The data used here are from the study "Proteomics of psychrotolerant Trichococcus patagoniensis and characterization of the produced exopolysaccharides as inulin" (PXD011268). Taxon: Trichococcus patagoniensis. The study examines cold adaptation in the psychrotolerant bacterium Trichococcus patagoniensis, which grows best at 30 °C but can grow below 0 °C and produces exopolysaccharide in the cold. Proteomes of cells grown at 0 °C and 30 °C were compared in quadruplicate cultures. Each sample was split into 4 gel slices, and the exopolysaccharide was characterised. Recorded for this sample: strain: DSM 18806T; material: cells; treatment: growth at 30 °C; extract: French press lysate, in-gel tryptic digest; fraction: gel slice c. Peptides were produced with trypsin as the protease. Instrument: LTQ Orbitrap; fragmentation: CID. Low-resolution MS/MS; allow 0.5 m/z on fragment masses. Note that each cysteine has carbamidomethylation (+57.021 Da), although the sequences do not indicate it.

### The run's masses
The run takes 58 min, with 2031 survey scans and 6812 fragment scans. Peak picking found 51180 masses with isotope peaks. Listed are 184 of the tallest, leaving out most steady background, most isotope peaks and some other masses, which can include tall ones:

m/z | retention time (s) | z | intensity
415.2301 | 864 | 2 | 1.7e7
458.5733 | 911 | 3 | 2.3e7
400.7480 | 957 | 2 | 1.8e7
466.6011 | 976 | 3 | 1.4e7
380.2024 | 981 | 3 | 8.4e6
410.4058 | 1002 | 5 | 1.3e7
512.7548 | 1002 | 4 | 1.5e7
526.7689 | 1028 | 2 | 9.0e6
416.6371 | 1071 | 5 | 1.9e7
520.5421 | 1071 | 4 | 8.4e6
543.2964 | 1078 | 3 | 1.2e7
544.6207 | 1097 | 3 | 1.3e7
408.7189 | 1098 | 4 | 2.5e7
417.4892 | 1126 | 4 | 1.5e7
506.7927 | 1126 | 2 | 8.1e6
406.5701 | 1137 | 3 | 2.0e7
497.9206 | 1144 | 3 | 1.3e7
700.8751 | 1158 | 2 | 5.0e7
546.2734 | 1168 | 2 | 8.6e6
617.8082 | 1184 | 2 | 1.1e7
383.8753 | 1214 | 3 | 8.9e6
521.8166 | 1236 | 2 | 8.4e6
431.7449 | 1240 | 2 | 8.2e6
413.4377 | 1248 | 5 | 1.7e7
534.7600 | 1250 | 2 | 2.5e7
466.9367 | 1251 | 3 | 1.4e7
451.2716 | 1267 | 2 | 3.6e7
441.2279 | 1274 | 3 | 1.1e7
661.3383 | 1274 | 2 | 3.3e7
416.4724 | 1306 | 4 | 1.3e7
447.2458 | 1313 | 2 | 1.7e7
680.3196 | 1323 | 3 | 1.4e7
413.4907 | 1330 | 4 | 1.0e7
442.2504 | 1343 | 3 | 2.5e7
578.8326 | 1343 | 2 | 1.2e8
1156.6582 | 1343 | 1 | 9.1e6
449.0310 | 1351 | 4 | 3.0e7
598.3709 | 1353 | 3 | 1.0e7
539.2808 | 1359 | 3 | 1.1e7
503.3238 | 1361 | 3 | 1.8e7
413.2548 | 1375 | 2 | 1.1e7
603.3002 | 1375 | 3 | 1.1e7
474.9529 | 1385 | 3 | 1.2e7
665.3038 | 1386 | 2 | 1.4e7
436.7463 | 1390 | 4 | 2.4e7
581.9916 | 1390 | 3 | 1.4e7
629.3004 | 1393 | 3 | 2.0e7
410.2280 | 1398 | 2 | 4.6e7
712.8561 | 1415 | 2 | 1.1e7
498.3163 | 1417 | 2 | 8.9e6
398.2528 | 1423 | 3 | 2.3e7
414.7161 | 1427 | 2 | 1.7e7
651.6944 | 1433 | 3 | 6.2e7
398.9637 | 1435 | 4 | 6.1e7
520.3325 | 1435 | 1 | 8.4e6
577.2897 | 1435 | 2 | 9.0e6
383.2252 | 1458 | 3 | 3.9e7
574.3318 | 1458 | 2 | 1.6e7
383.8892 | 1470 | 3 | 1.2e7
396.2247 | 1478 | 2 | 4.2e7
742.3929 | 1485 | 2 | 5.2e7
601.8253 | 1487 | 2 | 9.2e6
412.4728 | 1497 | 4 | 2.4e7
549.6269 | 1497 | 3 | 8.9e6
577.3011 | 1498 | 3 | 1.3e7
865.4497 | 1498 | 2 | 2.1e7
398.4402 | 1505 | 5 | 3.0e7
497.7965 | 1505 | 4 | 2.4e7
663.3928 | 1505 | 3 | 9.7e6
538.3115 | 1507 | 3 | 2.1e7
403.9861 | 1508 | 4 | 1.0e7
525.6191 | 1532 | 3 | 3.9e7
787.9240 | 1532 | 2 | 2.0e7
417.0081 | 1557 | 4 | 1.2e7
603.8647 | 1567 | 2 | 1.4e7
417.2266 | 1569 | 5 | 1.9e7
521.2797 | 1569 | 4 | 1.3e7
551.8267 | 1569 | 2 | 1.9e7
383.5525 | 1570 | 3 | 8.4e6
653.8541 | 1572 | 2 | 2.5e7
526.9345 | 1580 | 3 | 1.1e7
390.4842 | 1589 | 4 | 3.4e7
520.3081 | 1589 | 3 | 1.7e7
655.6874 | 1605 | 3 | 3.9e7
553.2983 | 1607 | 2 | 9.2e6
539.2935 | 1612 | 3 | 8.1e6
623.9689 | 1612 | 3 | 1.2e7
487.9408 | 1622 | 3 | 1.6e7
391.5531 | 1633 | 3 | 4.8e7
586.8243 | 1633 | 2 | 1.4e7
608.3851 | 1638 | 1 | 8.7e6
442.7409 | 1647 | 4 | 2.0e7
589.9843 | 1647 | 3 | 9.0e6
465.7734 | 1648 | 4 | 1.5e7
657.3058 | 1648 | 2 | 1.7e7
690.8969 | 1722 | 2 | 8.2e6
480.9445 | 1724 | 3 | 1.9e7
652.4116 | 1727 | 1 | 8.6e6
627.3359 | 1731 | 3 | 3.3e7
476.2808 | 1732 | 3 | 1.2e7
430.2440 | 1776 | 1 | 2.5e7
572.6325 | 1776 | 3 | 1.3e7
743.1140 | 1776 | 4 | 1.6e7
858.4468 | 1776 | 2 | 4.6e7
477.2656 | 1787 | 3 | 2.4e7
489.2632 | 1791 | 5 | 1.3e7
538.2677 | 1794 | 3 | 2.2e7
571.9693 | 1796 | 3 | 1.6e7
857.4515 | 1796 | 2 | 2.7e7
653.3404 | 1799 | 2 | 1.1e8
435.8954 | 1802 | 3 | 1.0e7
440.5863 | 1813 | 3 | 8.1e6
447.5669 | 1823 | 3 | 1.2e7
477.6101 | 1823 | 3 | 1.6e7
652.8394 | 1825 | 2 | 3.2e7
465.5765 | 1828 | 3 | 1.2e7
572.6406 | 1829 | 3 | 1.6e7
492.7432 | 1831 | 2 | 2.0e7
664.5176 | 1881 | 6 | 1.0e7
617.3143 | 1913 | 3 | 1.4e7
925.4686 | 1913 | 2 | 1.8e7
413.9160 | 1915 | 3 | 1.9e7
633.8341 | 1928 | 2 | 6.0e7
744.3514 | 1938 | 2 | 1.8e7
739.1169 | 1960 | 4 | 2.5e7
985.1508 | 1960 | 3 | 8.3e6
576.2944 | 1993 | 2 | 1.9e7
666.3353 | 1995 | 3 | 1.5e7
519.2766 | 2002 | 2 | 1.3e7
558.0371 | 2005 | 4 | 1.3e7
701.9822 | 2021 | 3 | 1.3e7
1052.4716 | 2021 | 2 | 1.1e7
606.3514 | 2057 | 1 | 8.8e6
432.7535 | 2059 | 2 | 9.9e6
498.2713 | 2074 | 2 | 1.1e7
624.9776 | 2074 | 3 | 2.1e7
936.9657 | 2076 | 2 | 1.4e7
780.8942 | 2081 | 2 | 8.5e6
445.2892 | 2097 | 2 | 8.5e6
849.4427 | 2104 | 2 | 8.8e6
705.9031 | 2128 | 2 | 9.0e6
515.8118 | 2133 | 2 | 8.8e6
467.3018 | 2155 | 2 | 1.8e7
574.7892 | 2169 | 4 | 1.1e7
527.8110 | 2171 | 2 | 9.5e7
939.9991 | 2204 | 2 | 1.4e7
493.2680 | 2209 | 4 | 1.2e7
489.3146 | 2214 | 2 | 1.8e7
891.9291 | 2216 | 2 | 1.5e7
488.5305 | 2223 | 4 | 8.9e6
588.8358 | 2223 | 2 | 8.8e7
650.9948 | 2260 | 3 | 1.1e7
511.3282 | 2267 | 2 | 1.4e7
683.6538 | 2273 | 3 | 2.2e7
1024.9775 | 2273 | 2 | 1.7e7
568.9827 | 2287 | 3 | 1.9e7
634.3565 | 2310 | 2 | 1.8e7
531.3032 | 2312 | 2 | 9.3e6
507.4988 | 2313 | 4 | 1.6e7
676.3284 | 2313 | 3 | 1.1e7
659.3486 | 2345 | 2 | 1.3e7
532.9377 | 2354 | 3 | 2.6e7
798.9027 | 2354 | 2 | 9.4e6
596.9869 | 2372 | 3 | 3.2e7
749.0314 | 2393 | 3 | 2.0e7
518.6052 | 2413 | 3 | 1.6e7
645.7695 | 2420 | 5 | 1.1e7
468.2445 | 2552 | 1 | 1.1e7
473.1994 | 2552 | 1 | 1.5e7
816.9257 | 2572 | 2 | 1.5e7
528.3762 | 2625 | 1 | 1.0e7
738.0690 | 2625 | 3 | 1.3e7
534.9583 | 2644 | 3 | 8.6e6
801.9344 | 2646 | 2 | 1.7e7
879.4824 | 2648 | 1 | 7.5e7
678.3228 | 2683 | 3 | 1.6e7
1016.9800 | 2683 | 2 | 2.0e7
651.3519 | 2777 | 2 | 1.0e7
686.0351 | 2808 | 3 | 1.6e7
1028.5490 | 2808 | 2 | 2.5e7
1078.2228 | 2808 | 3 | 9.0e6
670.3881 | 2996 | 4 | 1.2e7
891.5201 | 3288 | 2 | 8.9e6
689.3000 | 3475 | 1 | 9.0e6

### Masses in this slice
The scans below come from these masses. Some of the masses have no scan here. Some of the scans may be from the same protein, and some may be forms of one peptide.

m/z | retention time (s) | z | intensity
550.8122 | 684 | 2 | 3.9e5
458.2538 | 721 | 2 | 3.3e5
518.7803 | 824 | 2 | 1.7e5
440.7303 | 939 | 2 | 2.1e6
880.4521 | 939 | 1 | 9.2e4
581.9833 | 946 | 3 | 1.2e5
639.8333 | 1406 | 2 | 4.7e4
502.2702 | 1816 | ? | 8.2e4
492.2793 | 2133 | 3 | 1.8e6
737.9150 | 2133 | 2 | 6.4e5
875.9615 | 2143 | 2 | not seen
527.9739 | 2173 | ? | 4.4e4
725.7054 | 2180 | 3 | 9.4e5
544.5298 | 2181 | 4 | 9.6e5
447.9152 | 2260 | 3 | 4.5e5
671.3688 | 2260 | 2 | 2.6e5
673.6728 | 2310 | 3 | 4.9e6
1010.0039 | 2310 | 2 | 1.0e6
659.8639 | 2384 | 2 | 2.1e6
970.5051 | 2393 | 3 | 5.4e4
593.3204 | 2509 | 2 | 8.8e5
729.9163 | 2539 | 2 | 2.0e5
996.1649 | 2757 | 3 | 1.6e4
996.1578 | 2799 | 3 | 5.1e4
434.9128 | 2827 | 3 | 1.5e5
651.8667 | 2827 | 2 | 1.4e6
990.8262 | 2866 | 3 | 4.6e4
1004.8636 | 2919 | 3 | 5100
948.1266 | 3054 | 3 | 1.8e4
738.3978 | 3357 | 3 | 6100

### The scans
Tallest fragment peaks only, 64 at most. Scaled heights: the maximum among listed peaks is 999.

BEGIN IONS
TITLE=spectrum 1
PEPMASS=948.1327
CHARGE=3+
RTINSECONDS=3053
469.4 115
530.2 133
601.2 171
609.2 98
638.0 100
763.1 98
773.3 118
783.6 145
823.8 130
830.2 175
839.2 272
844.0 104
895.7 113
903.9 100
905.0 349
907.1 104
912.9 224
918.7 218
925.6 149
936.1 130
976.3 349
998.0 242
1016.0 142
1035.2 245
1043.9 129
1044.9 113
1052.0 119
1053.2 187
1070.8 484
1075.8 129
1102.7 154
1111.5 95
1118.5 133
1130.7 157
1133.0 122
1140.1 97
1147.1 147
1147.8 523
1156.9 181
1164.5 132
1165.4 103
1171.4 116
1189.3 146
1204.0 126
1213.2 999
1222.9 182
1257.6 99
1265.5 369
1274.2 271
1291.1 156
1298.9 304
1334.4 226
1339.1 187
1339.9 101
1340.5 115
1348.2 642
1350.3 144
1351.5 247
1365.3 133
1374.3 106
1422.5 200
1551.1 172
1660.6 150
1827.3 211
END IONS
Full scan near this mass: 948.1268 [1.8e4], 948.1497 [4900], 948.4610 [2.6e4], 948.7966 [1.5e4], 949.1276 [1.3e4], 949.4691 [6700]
Match: MYATDQENVLWAEYLNQATALNGVK
Conf.: strong
Protein: Phosphoribosylaminoimidazole-succinocarboxamide synthase (purC, A0A2T5IIL1)
Peak identities:
| m/z | ion |
|---|---|
| 530.2 | y5 |
| 601.2 | y6 |
| 773.3 | y8 |
| 839.2 | b7 |
| 895.7 | y16++ |
| 1035.2 | b9-NH3 or b17++ |
| 1070.8 | b18++ |
| 1111.5 | y11-NH3 |
| 1147.8 | b20-H2O++ |
| 1156.9 | b20++ |
| 1213.2 | b21++ |
| 1265.5 | y23-H2O++ |
| 1298.9 | b23++ |
| 1351.5 | b11 |
| 1422.5 | b12 |

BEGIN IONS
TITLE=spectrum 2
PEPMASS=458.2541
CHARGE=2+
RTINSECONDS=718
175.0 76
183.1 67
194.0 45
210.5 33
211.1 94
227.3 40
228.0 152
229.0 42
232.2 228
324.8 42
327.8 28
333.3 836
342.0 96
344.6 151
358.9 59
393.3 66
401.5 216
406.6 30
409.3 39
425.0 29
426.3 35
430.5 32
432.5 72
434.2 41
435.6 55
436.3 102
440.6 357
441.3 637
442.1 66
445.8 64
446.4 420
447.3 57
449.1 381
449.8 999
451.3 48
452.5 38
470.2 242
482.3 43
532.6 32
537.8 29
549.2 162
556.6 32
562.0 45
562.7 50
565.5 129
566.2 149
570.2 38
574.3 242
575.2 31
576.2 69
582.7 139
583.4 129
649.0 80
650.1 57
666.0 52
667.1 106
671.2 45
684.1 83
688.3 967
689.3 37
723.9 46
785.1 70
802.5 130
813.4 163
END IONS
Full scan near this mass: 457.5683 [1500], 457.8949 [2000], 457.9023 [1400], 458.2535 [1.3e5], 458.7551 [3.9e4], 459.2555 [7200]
Match: LNNQITGR
Conf.: very strong
Protein: Phosphoribosylaminoimidazole-succinocarboxamide synthase (purC, A0A2T5IIL1)
Peak identities:
| m/z | ion |
|---|---|
| 175.0 | y1 |
| 211.1 | b2-NH3 |
| 228.0 | b2 |
| 232.2 | y2 |
| 333.3 | y3 |
| 342.0 | b3 |
| 344.6 | y6++ |
| 446.4 | y4 |
| 447.3 | y4 isotope |
| 449.1 | prec-H2O++ |
| 470.2 | b4 |
| 566.2 | b5-NH3 |
| 574.3 | y5 |
| 575.2 | y5 isotope |
| 583.4 | b5 |
| 688.3 | y6 |
| 689.3 | y6 isotope |
| 802.5 | y7 |

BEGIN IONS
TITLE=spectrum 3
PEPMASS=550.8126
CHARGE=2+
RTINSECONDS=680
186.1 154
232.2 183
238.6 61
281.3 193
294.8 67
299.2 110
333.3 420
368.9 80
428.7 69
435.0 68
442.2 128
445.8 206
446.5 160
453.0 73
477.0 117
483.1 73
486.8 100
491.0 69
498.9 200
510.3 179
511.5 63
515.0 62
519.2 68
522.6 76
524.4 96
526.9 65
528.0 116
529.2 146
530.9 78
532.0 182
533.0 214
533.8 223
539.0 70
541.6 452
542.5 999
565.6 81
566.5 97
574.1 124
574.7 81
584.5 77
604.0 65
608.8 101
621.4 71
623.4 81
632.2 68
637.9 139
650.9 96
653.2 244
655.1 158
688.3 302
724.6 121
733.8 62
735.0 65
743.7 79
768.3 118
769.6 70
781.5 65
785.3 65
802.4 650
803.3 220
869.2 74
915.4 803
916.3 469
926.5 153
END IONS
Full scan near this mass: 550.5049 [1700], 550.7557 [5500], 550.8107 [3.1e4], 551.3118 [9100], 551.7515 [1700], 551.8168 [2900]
Relative to scan 2, this peptide measures about 185.12 Da heavier. Shared peaks include scan 2's y2, y3, y5, y6 and y7. Shifted by that mass: scan 2's b5 to 768.3 (b7 here).
Match: GKLNNQITGR
Conf.: very strong
Protein: Phosphoribosylaminoimidazole-succinocarboxamide synthase (purC, A0A2T5IIL1)
Peak identities:
| m/z | ion |
|---|---|
| 186.1 | b2 |
| 232.2 | y2 |
| 281.3 | b3-H2O |
| 299.2 | b3 |
| 333.3 | y3 |
| 510.3 | b5-NH3 |
| 541.6 | prec-H2O++ |
| 574.1 | y5 |
| 688.3 | y6 |
| 768.3 | b7 |
| 785.3 | y7-NH3 |
| 802.4 | y7 |
| 803.3 | y7 isotope |
| 915.4 | y8 |
| 916.3 | y8 isotope |
| 926.5 | b9 |

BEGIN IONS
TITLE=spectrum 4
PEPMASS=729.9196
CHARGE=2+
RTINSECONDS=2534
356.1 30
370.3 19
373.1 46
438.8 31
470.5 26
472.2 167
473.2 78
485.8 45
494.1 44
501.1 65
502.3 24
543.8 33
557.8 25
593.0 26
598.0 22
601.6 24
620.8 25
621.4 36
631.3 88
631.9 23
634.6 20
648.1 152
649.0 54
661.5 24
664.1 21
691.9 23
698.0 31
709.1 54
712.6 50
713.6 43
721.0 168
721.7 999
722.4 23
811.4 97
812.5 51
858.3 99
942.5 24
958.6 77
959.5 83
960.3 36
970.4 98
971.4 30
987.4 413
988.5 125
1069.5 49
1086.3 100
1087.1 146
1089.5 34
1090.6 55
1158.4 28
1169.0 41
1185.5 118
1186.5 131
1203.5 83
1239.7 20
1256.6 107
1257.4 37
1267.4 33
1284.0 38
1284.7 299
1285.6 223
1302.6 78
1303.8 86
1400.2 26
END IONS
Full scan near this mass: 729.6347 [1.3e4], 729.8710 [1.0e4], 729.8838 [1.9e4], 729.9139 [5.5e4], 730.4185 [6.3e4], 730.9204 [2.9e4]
Match: RVNMFPLEVVVR
Conf.: very strong
Protein: Phosphoribosylaminoimidazole-succinocarboxamide synthase (purC, A0A2T5IIL1)
Peak identities:
| m/z | ion |
|---|---|
| 356.1 | y3-NH3 |
| 373.1 | y3 |
| 472.2 | y4 |
| 501.1 | b4 |
| 631.3 | b5-NH3 |
| 648.1 | b5 |
| 649.0 | b5 isotope |
| 721.0 | prec-H2O++ |
| 721.7 | prec-NH3++ |
| 811.4 | y7 |
| 812.5 | y7 isotope |
| 858.3 | b7 |
| 958.6 | y8 |
| 959.5 | a8 |
| 970.4 | b8-NH3 |
| 971.4 | b8-NH3 isotope |
| 987.4 | b8 |
| 988.5 | b8 isotope |
| 1069.5 | b9-NH3 |
| 1089.5 | y9 |
| 1185.5 | b10 |
| 1186.5 | y10-NH3 |
| 1203.5 | y10 |
| 1256.6 | a11 |
| 1284.7 | b11 |
| 1302.6 | y11 |

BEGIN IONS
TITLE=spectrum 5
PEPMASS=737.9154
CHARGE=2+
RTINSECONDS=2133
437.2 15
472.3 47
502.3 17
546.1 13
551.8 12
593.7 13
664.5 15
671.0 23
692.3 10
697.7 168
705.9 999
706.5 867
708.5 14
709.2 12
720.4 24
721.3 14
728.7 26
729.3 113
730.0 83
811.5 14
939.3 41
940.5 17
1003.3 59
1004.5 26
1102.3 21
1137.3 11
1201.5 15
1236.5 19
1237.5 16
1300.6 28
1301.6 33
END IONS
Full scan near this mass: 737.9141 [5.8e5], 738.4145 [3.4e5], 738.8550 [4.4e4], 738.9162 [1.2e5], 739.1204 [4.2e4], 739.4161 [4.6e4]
Match: RVNM[Oxidation]FPLEVVVR
Conf.: strong
Protein: Phosphoribosylaminoimidazole-succinocarboxamide synthase (purC, A0A2T5IIL1)
Peak identities:
| m/z | ion |
|---|---|
| 472.3 | y4 |
| 728.7 | prec-H2O++ |
| 1003.3 | b8 |
| 1004.5 | b8 isotope |
| 1102.3 | b9 |
| 1301.6 | y11-NH3 |

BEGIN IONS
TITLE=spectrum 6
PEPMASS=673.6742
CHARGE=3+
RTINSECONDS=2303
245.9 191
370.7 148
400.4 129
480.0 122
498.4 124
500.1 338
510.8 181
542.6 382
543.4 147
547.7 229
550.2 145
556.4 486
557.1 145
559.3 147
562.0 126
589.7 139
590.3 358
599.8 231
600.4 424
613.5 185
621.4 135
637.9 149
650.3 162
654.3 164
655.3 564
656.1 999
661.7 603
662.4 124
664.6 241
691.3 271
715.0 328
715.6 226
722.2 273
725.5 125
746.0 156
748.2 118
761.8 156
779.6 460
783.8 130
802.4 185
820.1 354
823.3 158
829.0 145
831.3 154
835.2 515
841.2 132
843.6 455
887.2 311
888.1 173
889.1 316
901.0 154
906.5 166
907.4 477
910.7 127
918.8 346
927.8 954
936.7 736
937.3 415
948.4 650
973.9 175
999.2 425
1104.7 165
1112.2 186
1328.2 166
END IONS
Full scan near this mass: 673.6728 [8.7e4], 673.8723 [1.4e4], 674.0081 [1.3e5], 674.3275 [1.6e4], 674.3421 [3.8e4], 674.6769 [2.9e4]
Match: GIASHYLQELSETEQSVK
Conf.: very strong
Protein: Phosphoribosylaminoimidazole-succinocarboxamide synthase (purC, A0A2T5IIL1)
Peak identities:
| m/z | ion |
|---|---|
| 245.9 | y2 |
| 500.1 | b9++ |
| 510.8 | y9++ |
| 547.7 | b10-H2O++ |
| 557.1 | b10++ |
| 590.3 | y5 |
| 600.4 | b11++ |
| 664.6 | b12++ |
| 691.3 | y6 |
| 715.6 | b13++ |
| 802.4 | y7-H2O |
| 820.1 | y7 |
| 843.6 | b15++ |
| 887.2 | b16++ |
| 907.4 | y8 |
| 936.7 | b17++ |

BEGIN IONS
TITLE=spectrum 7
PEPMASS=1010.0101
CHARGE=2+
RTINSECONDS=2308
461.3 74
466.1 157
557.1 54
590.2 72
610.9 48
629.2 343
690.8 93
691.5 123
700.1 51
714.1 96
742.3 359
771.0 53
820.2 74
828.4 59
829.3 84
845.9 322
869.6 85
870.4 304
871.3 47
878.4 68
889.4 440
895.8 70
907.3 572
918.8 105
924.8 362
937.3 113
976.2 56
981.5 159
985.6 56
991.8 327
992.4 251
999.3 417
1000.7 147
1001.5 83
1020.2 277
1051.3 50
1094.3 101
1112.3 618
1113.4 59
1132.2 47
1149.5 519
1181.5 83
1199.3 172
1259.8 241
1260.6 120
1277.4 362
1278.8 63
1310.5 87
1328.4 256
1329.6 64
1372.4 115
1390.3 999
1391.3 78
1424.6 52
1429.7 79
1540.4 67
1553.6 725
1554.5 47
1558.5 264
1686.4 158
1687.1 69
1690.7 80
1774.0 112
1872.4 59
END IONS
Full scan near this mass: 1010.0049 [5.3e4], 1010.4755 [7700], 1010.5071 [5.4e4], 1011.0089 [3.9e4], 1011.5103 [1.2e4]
Same neutral mass as scan 6, at another charge and at about the same time. Shared peaks include that scan's y5, y7 and y8.
Match: GIASHYLQELSETEQSVK
Conf.: very strong
Protein: Phosphoribosylaminoimidazole-succinocarboxamide synthase (purC, A0A2T5IIL1)
Peak identities:
| m/z | ion |
|---|---|
| 461.3 | y4 |
| 466.1 | b5 |
| 590.2 | y5 |
| 610.9 | b6-H2O |
| 629.2 | b6 |
| 714.1 | a7 |
| 742.3 | b7 |
| 820.2 | y7 |
| 845.9 | y14++ |
| 870.4 | b8 |
| 871.3 | b8 isotope |
| 889.4 | y15++ |
| 907.3 | y8 |
| 924.8 | y16++ |
| 981.5 | y17++ |
| 999.3 | b9 |
| 1000.7 | prec-H2O++ |
| 1020.2 | y9 |
| 1094.3 | b10-H2O |
| 1112.3 | b10 |
| 1113.4 | b10 isotope |
| 1132.2 | y10-NH3 |
| 1149.5 | y10 |
| 1181.5 | b11-H2O |
| 1199.3 | b11 |
| 1277.4 | y11 |
| 1310.5 | b12-H2O |
| 1328.4 | b12 |
| 1329.6 | b12 isotope |
| 1372.4 | y12-H2O |
| 1390.3 | y12 |
| 1391.3 | y12 isotope |
| 1429.7 | b13 |
| 1540.4 | b14-H2O |
| 1553.6 | y13 |
| 1554.5 | y13 isotope |
| 1558.5 | b14 |
| 1686.4 | b15 |
| 1690.7 | y14 |

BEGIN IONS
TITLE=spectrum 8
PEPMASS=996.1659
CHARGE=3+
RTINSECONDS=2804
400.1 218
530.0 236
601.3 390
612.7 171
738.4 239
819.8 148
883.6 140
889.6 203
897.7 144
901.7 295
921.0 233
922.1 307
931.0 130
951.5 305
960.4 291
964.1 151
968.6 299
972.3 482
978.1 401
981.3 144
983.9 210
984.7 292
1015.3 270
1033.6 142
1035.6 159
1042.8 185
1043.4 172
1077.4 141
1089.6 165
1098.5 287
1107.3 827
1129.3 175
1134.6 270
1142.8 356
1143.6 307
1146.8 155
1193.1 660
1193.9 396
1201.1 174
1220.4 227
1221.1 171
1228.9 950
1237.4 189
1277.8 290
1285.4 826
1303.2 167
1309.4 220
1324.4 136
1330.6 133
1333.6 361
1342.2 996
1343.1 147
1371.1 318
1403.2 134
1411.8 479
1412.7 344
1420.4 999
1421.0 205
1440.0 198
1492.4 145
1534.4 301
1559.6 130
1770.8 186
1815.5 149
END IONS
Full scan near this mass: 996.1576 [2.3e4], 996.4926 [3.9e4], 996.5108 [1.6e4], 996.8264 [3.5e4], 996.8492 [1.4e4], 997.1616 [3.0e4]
Relative to scan 1, the neutral mass is about 144.10 Da heavier. Recurring here: scan 1's y5 and y6. Moved by the same mass, divided by the ion's charge: scan 1's b18++ to 1142.8 (b19++ here), b20++ to 1228.9 (b21++ here), b21++ to 1285.4 (b22++ here), b23++ to 1371.1 (b24++ here).
Match: KM[Oxidation]YATDQENVLWAEYLNQATALNGVK
Conf.: strong
Protein: Phosphoribosylaminoimidazole-succinocarboxamide synthase (purC, A0A2T5IIL1)
Peak identities:
| m/z | ion |
|---|---|
| 400.1 | y4-NH3 |
| 530.0 | y5 |
| 601.3 | y6 |
| 921.0 | b15-H2O++ |
| 1015.3 | y10 |
| 1043.4 | b17++ |
| 1098.5 | b18-H2O++ |
| 1107.3 | b18++ |
| 1142.8 | b19++ |
| 1220.4 | b21-NH3++ or b21-H2O++ |
| 1228.9 | b21++ |
| 1285.4 | b22++ |
| 1309.4 | b11 |
| 1333.6 | b23-H2O++ |
| 1371.1 | b24++ |
| 1411.8 | b25-H2O++ |
| 1420.4 | b25++ or y13 |

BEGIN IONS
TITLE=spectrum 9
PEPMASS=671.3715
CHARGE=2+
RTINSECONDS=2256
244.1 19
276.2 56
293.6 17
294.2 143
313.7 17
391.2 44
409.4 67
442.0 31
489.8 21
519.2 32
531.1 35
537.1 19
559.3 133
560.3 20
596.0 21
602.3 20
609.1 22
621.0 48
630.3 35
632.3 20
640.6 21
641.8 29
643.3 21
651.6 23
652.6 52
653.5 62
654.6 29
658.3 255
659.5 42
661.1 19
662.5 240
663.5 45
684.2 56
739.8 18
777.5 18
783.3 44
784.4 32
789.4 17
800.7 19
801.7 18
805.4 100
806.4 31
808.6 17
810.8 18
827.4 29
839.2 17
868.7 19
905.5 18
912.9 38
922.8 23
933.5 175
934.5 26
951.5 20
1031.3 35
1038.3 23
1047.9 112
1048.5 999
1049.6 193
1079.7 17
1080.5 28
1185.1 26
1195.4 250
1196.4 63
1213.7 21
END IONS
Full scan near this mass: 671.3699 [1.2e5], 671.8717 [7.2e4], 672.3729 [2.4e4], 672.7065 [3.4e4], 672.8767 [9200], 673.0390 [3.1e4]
Match: RFVGVVFQDFK
Conf.: very strong
Protein: Cell division ATP-binding protein FtsE (ftsE, A0A2T5IMJ0)
Peak identities:
| m/z | ion |
|---|---|
| 294.2 | y2 |
| 391.2 | y3-H2O |
| 519.2 | y4-H2O |
| 559.3 | b5 |
| 560.3 | b5 isotope |
| 630.3 | a6 |
| 658.3 | b6 |
| 662.5 | prec-H2O++ |
| 684.2 | y5 |
| 783.3 | y6 |
| 805.4 | b7 |
| 806.4 | b7 isotope |
| 933.5 | b8 |
| 934.5 | b8 isotope |
| 1031.3 | b9-NH3 |
| 1048.5 | b9 |
| 1049.6 | b9 isotope |
| 1195.4 | b10 |
| 1196.4 | b10 isotope |

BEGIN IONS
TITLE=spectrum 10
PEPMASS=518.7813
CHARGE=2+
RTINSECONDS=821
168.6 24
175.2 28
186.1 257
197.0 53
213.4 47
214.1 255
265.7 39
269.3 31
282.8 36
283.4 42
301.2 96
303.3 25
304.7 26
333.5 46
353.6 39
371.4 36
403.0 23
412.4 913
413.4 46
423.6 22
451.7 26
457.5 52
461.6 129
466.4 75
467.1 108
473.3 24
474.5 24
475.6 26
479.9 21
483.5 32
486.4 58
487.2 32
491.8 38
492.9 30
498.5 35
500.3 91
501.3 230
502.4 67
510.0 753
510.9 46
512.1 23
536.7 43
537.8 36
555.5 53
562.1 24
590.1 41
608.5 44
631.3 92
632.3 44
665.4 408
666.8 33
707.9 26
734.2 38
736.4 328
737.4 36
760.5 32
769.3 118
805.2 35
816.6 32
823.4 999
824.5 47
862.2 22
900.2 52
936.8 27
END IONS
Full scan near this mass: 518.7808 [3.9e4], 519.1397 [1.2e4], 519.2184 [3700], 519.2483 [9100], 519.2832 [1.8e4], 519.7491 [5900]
Match: NVSAGSFAKR
Conf.: very strong
Protein: Phosphoribosylaminoimidazole-succinocarboxamide synthase (purC, A0A2T5IIL1)
Peak identities:
| m/z | ion |
|---|---|
| 175.2 | y1 |
| 186.1 | a2 |
| 214.1 | b2 |
| 301.2 | b3 |
| 303.3 | y2 |
| 412.4 | y8++ |
| 510.0 | prec-H2O++ |
| 665.4 | y6 |
| 736.4 | y7 |
| 737.4 | y7 isotope |
| 823.4 | y8 |
| 824.5 | y8 isotope |

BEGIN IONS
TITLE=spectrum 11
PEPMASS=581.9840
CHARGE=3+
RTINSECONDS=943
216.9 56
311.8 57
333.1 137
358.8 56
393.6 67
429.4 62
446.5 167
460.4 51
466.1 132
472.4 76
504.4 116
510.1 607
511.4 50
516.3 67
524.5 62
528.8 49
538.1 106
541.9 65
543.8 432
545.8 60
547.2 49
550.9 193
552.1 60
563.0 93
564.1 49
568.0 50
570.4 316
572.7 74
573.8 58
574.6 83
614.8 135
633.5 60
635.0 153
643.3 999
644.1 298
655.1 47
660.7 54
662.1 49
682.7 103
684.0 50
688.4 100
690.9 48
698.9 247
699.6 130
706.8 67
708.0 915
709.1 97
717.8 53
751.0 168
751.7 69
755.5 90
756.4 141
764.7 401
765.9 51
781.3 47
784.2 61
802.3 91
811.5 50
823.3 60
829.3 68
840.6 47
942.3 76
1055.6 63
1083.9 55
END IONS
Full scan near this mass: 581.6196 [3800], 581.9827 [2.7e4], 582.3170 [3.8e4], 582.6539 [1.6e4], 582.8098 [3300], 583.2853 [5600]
Against scan 3, this peptide measures about 643.32 Da heavier. Recurring here: that scan's y3, y6 and y7. Shifted by that mass: that scan's b2 to 829.3 (b8 here), b3 to 942.3 (b9 here).
Match: DTIEGKGKLNNQITGR
Conf.: very strong
Protein: Phosphoribosylaminoimidazole-succinocarboxamide synthase (purC, A0A2T5IIL1)
Peak identities:
| m/z | ion |
|---|---|
| 216.9 | b2 |
| 333.1 | y3 |
| 510.1 | y14+++ |
| 516.3 | b5 |
| 528.8 | b10++ |
| 543.8 | y15+++ |
| 550.9 | y10++ |
| 614.8 | y11++ |
| 643.3 | y12++ |
| 644.1 | b6 |
| 688.4 | y6 |
| 698.9 | y13-H2O++ |
| 708.0 | y13++ |
| 755.5 | y14-H2O++ |
| 764.7 | y14++ |
| 802.3 | y7 |
| 829.3 | b8 |
| 942.3 | b9 |

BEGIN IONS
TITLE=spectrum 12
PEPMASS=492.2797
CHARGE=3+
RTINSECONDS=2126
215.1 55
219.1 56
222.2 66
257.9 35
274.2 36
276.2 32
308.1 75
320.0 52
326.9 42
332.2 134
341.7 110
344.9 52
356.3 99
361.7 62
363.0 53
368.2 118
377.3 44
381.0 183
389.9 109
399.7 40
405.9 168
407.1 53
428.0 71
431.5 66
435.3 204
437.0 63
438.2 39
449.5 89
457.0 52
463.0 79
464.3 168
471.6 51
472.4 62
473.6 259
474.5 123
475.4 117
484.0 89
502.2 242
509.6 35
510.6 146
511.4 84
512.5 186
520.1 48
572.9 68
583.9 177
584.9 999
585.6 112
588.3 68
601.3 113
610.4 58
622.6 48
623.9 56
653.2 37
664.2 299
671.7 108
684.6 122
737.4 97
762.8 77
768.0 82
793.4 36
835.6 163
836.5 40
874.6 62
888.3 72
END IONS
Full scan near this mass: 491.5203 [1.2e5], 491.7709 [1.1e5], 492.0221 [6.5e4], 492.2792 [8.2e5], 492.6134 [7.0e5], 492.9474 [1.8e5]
Compared with scan 4, this peptide measures about 15.99 Da heavier. Recurring here: that scan's y4. Shifted by that mass: scan 4's b5 to 664.2, b7 to 874.6.
Match: RVNM[Oxidation]FPLEVVVR
Conf.: very strong
Protein: Phosphoribosylaminoimidazole-succinocarboxamide synthase (purC, A0A2T5IIL1)
Peak identities:
| m/z | ion |
|---|---|
| 274.2 | y2 |
| 356.3 | y3-NH3 |
| 472.4 | y4 |
| 502.2 | b8++ |
| 601.3 | y5 or b10++ |
| 610.4 | y10++ |
| 664.2 | b5 |
| 874.6 | b7 |

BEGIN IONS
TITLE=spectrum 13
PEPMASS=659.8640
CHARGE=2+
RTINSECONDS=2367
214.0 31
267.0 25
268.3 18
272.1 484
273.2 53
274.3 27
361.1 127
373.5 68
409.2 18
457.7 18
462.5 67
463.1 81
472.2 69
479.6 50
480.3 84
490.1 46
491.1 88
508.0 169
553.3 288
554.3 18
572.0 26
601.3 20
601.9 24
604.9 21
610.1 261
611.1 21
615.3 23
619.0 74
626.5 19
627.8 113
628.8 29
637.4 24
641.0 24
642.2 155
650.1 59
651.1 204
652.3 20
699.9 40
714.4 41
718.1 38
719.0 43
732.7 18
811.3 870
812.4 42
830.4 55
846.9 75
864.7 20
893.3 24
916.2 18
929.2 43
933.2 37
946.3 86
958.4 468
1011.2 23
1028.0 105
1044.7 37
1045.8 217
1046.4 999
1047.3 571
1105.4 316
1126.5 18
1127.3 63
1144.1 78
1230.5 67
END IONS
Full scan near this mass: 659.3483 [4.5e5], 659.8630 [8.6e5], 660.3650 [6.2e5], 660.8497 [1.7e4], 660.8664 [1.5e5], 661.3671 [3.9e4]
Compared with scan 12, this peptide measures about 156.10 Da lighter. Recurring here: scan 12's y4 and y10++. Moved by the same mass: scan 12's b5 to 508.0 (b4 here), b7 to 718.1 (b6 here).
Match: VNM[Oxidation]FPLEVVVR
Conf.: very strong
Protein: Phosphoribosylaminoimidazole-succinocarboxamide synthase (purC, A0A2T5IIL1)
Peak identities:
| m/z | ion |
|---|---|
| 214.0 | b2 |
| 361.1 | b3 |
| 472.2 | y4 |
| 479.6 | y8++ |
| 490.1 | b4-H2O |
| 491.1 | b4-NH3 |
| 508.0 | b4 |
| 553.3 | y9++ |
| 601.3 | y5 |
| 604.9 | b5 |
| 610.1 | y10++ |
| 714.4 | y6 |
| 718.1 | b6 |
| 811.3 | y7 |
| 812.4 | y7 isotope |
| 929.2 | b8-NH3 |
| 946.3 | b8 |
| 958.4 | y8 |
| 1105.4 | y9 |
| 1126.5 | b10-H2O |

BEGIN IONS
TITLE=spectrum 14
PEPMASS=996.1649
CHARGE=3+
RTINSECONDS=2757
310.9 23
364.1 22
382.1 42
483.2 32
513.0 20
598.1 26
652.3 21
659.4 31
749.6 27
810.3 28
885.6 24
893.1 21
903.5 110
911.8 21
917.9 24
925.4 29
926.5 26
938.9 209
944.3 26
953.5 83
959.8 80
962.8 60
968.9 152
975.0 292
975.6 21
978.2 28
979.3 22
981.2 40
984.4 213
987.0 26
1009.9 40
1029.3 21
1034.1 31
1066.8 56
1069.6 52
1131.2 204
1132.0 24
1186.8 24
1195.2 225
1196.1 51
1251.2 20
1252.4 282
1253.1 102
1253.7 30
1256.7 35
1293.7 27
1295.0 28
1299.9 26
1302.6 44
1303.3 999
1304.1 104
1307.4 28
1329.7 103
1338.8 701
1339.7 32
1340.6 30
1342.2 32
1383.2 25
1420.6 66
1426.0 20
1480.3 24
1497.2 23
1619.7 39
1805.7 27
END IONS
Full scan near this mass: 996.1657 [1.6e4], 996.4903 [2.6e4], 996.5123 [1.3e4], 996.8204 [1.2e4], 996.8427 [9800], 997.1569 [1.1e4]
Match: M[Oxidation]YATDQENVLWAEYLNQATALNGVKK
Conf.: very strong
Protein: Phosphoribosylaminoimidazole-succinocarboxamide synthase (purC, A0A2T5IIL1)
Peak identities:
| m/z | ion |
|---|---|
| 310.9 | b2 |
| 364.1 | b3-H2O |
| 382.1 | b3 |
| 483.2 | b4 |
| 598.1 | b5 |
| 810.3 | y15++ |
| 903.5 | y16++ |
| 959.8 | y17++ |
| 1029.3 | y10 |
| 1131.2 | y20++ |
| 1195.2 | y21++ |
| 1252.4 | y22++ |
| 1256.7 | y12 |
| 1303.3 | y23++ |
| 1329.7 | y24-H2O++ |
| 1338.8 | y24++ |
| 1619.7 | y15 |
| 1805.7 | y16 |

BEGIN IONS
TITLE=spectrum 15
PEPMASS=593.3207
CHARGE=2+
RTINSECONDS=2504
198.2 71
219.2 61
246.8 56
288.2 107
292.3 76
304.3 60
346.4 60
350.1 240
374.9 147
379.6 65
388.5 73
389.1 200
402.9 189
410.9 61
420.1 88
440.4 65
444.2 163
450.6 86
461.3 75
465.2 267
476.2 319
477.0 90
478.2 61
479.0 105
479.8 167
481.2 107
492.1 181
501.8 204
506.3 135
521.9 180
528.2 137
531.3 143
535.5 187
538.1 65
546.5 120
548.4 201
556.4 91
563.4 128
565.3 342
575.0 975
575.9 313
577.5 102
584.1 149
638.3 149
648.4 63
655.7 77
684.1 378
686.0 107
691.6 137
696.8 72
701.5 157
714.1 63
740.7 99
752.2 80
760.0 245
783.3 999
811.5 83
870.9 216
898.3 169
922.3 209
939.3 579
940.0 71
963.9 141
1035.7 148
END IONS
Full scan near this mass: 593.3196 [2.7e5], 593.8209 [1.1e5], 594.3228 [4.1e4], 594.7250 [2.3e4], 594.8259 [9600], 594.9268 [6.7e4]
Match: FVGVVFQDFK
Conf.: strong
Protein: Cell division ATP-binding protein FtsE (ftsE, A0A2T5IMJ0)
Peak identities:
| m/z | ion |
|---|---|
| 584.1 | prec-H2O++ |
| 684.1 | y5 |
| 783.3 | y6 |
| 922.3 | y8-NH3 |
| 939.3 | y8 |

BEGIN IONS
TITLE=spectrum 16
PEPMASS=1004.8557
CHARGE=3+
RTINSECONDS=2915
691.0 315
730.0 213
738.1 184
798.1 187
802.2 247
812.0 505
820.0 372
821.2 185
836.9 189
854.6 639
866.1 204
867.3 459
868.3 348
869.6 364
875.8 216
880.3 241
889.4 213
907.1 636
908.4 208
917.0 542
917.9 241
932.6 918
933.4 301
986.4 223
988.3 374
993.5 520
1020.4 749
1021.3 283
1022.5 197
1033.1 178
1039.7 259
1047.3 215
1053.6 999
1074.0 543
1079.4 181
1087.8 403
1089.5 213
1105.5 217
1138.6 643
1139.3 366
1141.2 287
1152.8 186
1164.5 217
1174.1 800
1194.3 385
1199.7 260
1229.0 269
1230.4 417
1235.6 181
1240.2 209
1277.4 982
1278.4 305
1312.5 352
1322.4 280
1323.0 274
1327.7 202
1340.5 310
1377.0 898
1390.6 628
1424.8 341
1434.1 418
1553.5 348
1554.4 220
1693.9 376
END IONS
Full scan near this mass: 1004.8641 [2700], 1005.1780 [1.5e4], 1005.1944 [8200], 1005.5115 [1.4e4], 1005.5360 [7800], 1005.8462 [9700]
Compared with scan 7, this peptide measures about 993.54 Da heavier. Shared peaks include that scan's y8, y9, y11, y12, y13 and y15++.
Match: IFEYLAEKGIASHYLQELSETEQSVK
Conf.: very strong
Protein: Phosphoribosylaminoimidazole-succinocarboxamide synthase (purC, A0A2T5IIL1)
Peak identities:
| m/z | ion |
|---|---|
| 691.0 | y6 |
| 730.0 | b13++ |
| 802.2 | y7-H2O |
| 812.0 | b14++ |
| 836.9 | y14-H2O++ |
| 866.1 | b7 |
| 880.3 | y15-H2O++ |
| 889.4 | y15++ |
| 907.1 | y8 |
| 932.6 | b16++ |
| 1020.4 | y9 |
| 1021.3 | y9 isotope |
| 1053.6 | b18++ |
| 1074.0 | y19++ |
| 1138.6 | y20++ |
| 1164.5 | b10 |
| 1174.1 | y21++ |
| 1230.4 | y22++ |
| 1235.6 | b11 |
| 1277.4 | y11 |
| 1278.4 | y11 isotope |
| 1312.5 | y23++ |
| 1322.4 | b12 |
| 1340.5 | b23++ |
| 1377.0 | y24++ |
| 1390.6 | y12 |
| 1434.1 | b25++ |
| 1553.5 | y13 |
| 1554.4 | y13 isotope |

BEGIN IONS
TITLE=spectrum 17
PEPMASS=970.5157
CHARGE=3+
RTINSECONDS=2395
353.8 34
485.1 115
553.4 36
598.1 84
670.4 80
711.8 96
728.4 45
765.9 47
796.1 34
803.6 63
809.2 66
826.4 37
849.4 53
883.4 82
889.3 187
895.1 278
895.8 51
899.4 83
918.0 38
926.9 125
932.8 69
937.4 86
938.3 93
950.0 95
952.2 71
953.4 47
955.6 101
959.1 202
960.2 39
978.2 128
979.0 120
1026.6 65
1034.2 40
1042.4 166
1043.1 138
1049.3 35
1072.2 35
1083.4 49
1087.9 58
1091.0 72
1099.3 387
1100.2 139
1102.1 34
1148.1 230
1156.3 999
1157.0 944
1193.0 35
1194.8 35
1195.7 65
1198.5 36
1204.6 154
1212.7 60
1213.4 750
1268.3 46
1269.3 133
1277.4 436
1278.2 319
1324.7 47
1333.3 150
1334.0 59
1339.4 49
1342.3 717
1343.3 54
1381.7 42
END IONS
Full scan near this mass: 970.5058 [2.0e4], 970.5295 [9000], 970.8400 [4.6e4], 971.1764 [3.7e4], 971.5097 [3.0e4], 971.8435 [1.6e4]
Match: ILEEINNQGTTILMATHNSQIVNDIK
Conf.: very strong
Protein: Cell division ATP-binding protein FtsE (ftsE, A0A2T5IMJ0)
Peak identities:
| m/z | ion |
|---|---|
| 485.1 | b4 |
| 598.1 | b5 |
| 670.4 | y12++ |
| 826.4 | b7 |
| 895.1 | y24+++ |
| 899.4 | y16++ or y8-NH3 |
| 937.4 | b8-NH3 |
| 950.0 | y17++ |
| 979.0 | y18++ |
| 1042.4 | y19++ |
| 1099.3 | y20++ |
| 1156.3 | y21++ |
| 1195.7 | b11-H2O |
| 1204.6 | y22-NH3++ or y22-H2O++ |
| 1213.4 | y22++ |
| 1268.3 | b23++ |
| 1277.4 | y23++ |
| 1333.3 | y24-H2O++ |
| 1342.3 | y24++ |

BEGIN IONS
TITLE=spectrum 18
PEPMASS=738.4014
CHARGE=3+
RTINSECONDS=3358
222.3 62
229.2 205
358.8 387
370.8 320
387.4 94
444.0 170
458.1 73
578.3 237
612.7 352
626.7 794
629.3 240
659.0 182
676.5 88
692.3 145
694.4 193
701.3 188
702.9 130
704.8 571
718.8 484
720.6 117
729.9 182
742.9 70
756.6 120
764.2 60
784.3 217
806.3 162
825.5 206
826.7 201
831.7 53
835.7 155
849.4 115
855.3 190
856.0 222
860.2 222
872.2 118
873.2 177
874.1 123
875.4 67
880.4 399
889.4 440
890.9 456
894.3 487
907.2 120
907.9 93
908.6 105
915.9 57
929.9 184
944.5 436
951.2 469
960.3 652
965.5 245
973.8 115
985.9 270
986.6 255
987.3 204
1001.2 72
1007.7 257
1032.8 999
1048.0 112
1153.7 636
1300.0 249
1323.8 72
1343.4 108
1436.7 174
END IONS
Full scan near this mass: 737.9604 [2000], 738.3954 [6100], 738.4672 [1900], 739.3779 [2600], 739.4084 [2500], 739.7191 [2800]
Match: unassigned

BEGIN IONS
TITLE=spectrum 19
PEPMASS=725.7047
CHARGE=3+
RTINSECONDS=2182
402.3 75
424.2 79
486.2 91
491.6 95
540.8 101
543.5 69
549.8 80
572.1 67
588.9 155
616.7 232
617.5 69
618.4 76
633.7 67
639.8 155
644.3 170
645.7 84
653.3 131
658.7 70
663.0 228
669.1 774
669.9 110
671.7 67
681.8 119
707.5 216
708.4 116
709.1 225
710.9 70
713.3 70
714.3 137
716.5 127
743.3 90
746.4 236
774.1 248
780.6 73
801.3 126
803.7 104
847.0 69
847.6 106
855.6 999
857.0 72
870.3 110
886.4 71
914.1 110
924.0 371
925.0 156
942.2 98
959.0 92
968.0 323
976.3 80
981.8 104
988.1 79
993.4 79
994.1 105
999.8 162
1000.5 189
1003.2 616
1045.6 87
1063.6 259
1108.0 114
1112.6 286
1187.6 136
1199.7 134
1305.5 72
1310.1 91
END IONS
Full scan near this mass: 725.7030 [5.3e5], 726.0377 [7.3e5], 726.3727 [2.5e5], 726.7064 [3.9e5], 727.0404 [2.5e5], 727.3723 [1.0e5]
Relative to scan 7, this peptide measures about 156.09 Da heavier. The peaks in common include that scan's b10 and b11. Shifted by that mass, divided by the ion's charge: scan 7's y5 to 746.4 (y6 here), y8 to 1063.6 (y9 here), y10 to 1305.5 (y11 here), y14++ to 924.0 (y15++ here), y16++ to 1003.2 (y17++ here).
Match: GIASHYLQELSETEQSVKR
Conf.: very strong
Protein: Phosphoribosylaminoimidazole-succinocarboxamide synthase (purC, A0A2T5IIL1)
Peak identities:
| m/z | ion |
|---|---|
| 402.3 | y3 |
| 588.9 | y10++ |
| 616.7 | y15+++ |
| 645.7 | y16+++ |
| 653.3 | y11++ |
| 669.1 | y17+++ |
| 746.4 | y6 |
| 774.1 | y13++ |
| 847.6 | y7 |
| 855.6 | y14++ |
| 924.0 | y15++ |
| 1003.2 | y17++ |
| 1063.6 | y9 |
| 1112.6 | b10 |
| 1199.7 | b11 |
| 1305.5 | y11 |

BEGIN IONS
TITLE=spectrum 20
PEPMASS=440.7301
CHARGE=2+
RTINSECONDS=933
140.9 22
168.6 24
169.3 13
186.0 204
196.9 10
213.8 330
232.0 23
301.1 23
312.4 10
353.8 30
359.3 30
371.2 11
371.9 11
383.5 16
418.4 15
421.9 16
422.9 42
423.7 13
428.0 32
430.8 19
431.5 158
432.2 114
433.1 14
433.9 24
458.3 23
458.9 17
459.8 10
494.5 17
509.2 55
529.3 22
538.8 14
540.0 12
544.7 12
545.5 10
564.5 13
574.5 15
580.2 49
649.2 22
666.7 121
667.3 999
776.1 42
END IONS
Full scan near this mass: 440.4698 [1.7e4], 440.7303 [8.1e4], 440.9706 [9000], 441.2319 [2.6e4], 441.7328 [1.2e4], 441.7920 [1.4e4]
Compared with scan 10, the neutral mass is about 156.10 Da lighter. Recurring here: that scan's b3. Shifted by that mass: scan 10's y6 to 509.2 (y5 here), y7 to 580.2 (y6 here), y8 to 667.3 (y7 here).
Match: NVSAGSFAK
Conf.: very strong
Protein: Phosphoribosylaminoimidazole-succinocarboxamide synthase (purC, A0A2T5IIL1)
Peak identities:
| m/z | ion |
|---|---|
| 186.0 | a2 |
| 301.1 | b3 |
| 431.5 | prec-H2O++ |
| 509.2 | y5 |
| 580.2 | y6 |
| 667.3 | y7 |

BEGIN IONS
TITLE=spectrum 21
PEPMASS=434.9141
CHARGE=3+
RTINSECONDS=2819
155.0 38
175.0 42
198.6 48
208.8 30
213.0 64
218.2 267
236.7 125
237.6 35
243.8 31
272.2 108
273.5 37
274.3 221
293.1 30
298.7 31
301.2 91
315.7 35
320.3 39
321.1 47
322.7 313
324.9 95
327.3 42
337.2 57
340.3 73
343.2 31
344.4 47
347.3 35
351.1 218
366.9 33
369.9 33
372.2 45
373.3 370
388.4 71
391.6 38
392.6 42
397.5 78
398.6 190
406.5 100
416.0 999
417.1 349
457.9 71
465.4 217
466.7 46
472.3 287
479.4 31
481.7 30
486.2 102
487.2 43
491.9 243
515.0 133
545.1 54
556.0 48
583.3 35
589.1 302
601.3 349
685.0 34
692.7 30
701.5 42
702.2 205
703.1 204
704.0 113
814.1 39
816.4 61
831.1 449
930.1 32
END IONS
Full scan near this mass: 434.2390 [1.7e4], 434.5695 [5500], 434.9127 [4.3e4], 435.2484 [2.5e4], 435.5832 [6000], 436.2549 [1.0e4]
Compared with scan 13, this peptide measures about 15.99 Da lighter. Shared peaks include scan 13's y4 and y5. Moved by the same mass: scan 13's b5 to 589.1, b6 to 702.2.
Match: VNMFPLEVVVR
Conf.: very strong
Protein: Phosphoribosylaminoimidazole-succinocarboxamide synthase (purC, A0A2T5IIL1)
Peak identities:
| m/z | ion |
|---|---|
| 175.0 | y1 |
| 236.7 | y4++ |
| 301.2 | y5++ |
| 373.3 | y3 |
| 406.5 | y7++ |
| 416.0 | b7++ |
| 465.4 | b8++ |
| 472.3 | y4 |
| 515.0 | b9++ |
| 589.1 | b5 |
| 601.3 | y5 |
| 702.2 | b6 |
| 831.1 | b7 |

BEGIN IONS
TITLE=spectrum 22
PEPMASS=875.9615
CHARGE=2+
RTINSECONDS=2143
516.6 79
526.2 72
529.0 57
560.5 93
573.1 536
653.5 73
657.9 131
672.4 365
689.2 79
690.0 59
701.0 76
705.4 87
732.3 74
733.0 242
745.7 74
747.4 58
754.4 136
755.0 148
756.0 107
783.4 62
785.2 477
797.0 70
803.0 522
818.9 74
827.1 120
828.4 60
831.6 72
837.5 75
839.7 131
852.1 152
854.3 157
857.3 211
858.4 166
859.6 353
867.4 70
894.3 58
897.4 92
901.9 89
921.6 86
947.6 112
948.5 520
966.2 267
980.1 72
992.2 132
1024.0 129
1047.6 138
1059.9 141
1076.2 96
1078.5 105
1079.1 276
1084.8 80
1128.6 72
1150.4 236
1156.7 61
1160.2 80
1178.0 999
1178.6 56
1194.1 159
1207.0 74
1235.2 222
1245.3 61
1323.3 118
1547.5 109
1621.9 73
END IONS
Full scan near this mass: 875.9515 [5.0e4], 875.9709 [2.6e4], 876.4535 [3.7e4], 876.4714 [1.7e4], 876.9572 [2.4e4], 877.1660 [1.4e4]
Match: IEQGEFVYIVGPSGAGK
Conf.: very strong
Protein: Cell division ATP-binding protein FtsE (ftsE, A0A2T5IMJ0)
Peak identities:
| m/z | ion |
|---|---|
| 529.0 | a5 |
| 573.1 | y7 |
| 672.4 | y8 |
| 745.7 | y15-H2O++ |
| 755.0 | y15++ |
| 785.2 | y9 |
| 803.0 | b7 |
| 948.5 | y10 |
| 966.2 | b8 |
| 1079.1 | b9 |
| 1160.2 | b10-H2O |
| 1235.2 | b11 |
| 1323.3 | y13 |
| 1547.5 | b15 |

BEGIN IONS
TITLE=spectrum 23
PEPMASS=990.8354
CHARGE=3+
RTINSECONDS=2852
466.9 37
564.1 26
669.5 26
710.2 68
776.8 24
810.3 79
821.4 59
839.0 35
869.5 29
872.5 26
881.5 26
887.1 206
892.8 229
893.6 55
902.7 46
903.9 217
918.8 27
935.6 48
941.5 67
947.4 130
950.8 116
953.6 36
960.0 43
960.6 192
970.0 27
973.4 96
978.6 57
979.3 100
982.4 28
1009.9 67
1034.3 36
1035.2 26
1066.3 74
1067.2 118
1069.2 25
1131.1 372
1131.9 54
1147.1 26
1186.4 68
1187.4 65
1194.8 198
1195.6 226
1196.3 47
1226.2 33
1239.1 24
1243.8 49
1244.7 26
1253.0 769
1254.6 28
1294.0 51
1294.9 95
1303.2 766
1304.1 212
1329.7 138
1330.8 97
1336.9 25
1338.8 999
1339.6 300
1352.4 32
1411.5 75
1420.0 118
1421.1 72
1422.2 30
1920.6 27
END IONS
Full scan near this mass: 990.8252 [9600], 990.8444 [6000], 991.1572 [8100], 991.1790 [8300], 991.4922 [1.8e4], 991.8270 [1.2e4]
Against scan 14, this peptide measures about 15.99 Da lighter. The peaks in common include that scan's y15++, y16++, y17++, y20++, y21++, y23++ and y24++.
Match: MYATDQENVLWAEYLNQATALNGVKK
Conf.: strong
Protein: Phosphoribosylaminoimidazole-succinocarboxamide synthase (purC, A0A2T5IIL1)
Peak identities:
| m/z | ion |
|---|---|
| 710.2 | b6 |
| 810.3 | y15++ |
| 821.4 | b7-H2O |
| 887.1 | y24-H2O+++ or y24-NH3+++ |
| 892.8 | y24+++ |
| 903.9 | y16++ |
| 947.4 | y25+++ |
| 960.0 | y17++ |
| 1009.9 | y18++ |
| 1131.1 | y20++ |
| 1195.6 | y21++ |
| 1243.8 | y22-H2O++ |
| 1253.0 | y22++ |
| 1303.2 | y23++ |
| 1329.7 | y24-H2O++ |
| 1338.8 | y24++ |
| 1420.0 | y13 or y25++ |

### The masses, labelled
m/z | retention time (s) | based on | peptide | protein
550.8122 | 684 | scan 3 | GKLNNQITGR | purC
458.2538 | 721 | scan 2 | LNNQITGR | purC
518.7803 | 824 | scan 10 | NVSAGSFAKR | purC
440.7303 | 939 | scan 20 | NVSAGSFAK | purC
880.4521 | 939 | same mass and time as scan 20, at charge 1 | NVSAGSFAK | purC
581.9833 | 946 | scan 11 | DTIEGKGKLNNQITGR | purC
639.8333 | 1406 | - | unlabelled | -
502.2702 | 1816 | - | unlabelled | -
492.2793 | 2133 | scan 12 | RVNM[Oxidation]FPLEVVVR | purC
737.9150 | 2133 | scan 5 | RVNM[Oxidation]FPLEVVVR | purC
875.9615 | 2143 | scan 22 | IEQGEFVYIVGPSGAGK | ftsE
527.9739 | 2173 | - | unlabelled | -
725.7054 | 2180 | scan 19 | GIASHYLQELSETEQSVKR | purC
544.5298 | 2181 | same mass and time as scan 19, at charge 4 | GIASHYLQELSETEQSVKR | purC
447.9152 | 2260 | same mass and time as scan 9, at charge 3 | RFVGVVFQDFK | ftsE
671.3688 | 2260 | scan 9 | RFVGVVFQDFK | ftsE
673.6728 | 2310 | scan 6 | GIASHYLQELSETEQSVK | purC
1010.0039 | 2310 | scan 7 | GIASHYLQELSETEQSVK | purC
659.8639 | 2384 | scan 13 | VNM[Oxidation]FPLEVVVR | purC
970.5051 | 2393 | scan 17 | ILEEINNQGTTILMATHNSQIVNDIK | ftsE
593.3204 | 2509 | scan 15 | FVGVVFQDFK | ftsE
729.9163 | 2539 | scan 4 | RVNMFPLEVVVR | purC
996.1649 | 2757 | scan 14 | M[Oxidation]YATDQENVLWAEYLNQATALNGVKK | purC
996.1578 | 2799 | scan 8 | KM[Oxidation]YATDQENVLWAEYLNQATALNGVK | purC
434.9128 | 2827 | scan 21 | VNMFPLEVVVR | purC
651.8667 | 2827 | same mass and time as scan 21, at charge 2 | VNMFPLEVVVR | purC
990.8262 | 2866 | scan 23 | MYATDQENVLWAEYLNQATALNGVKK | purC
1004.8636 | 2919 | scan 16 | IFEYLAEKGIASHYLQELSETEQSVK | purC
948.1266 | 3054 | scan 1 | MYATDQENVLWAEYLNQATALNGVK | purC
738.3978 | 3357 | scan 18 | unlabelled | -

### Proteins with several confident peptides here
- Scans 1, 2, 3, 4, 5, 6, 7, 8, 10, 11, 12, 13, 14, 16, 19, 20, 21 and 23: 13 peptides of Phosphoribosylaminoimidazole-succinocarboxamide synthase (purC, A0A2T5IIL1). These scans cover residues 14-104 of its 236 residues.
- Scans 9, 15, 17 and 22: 4 peptides of Cell division ATP-binding protein FtsE (ftsE, A0A2T5IMJ0). These scans cover residues 25-41, 79-89 and 179-204 of its 228 residues.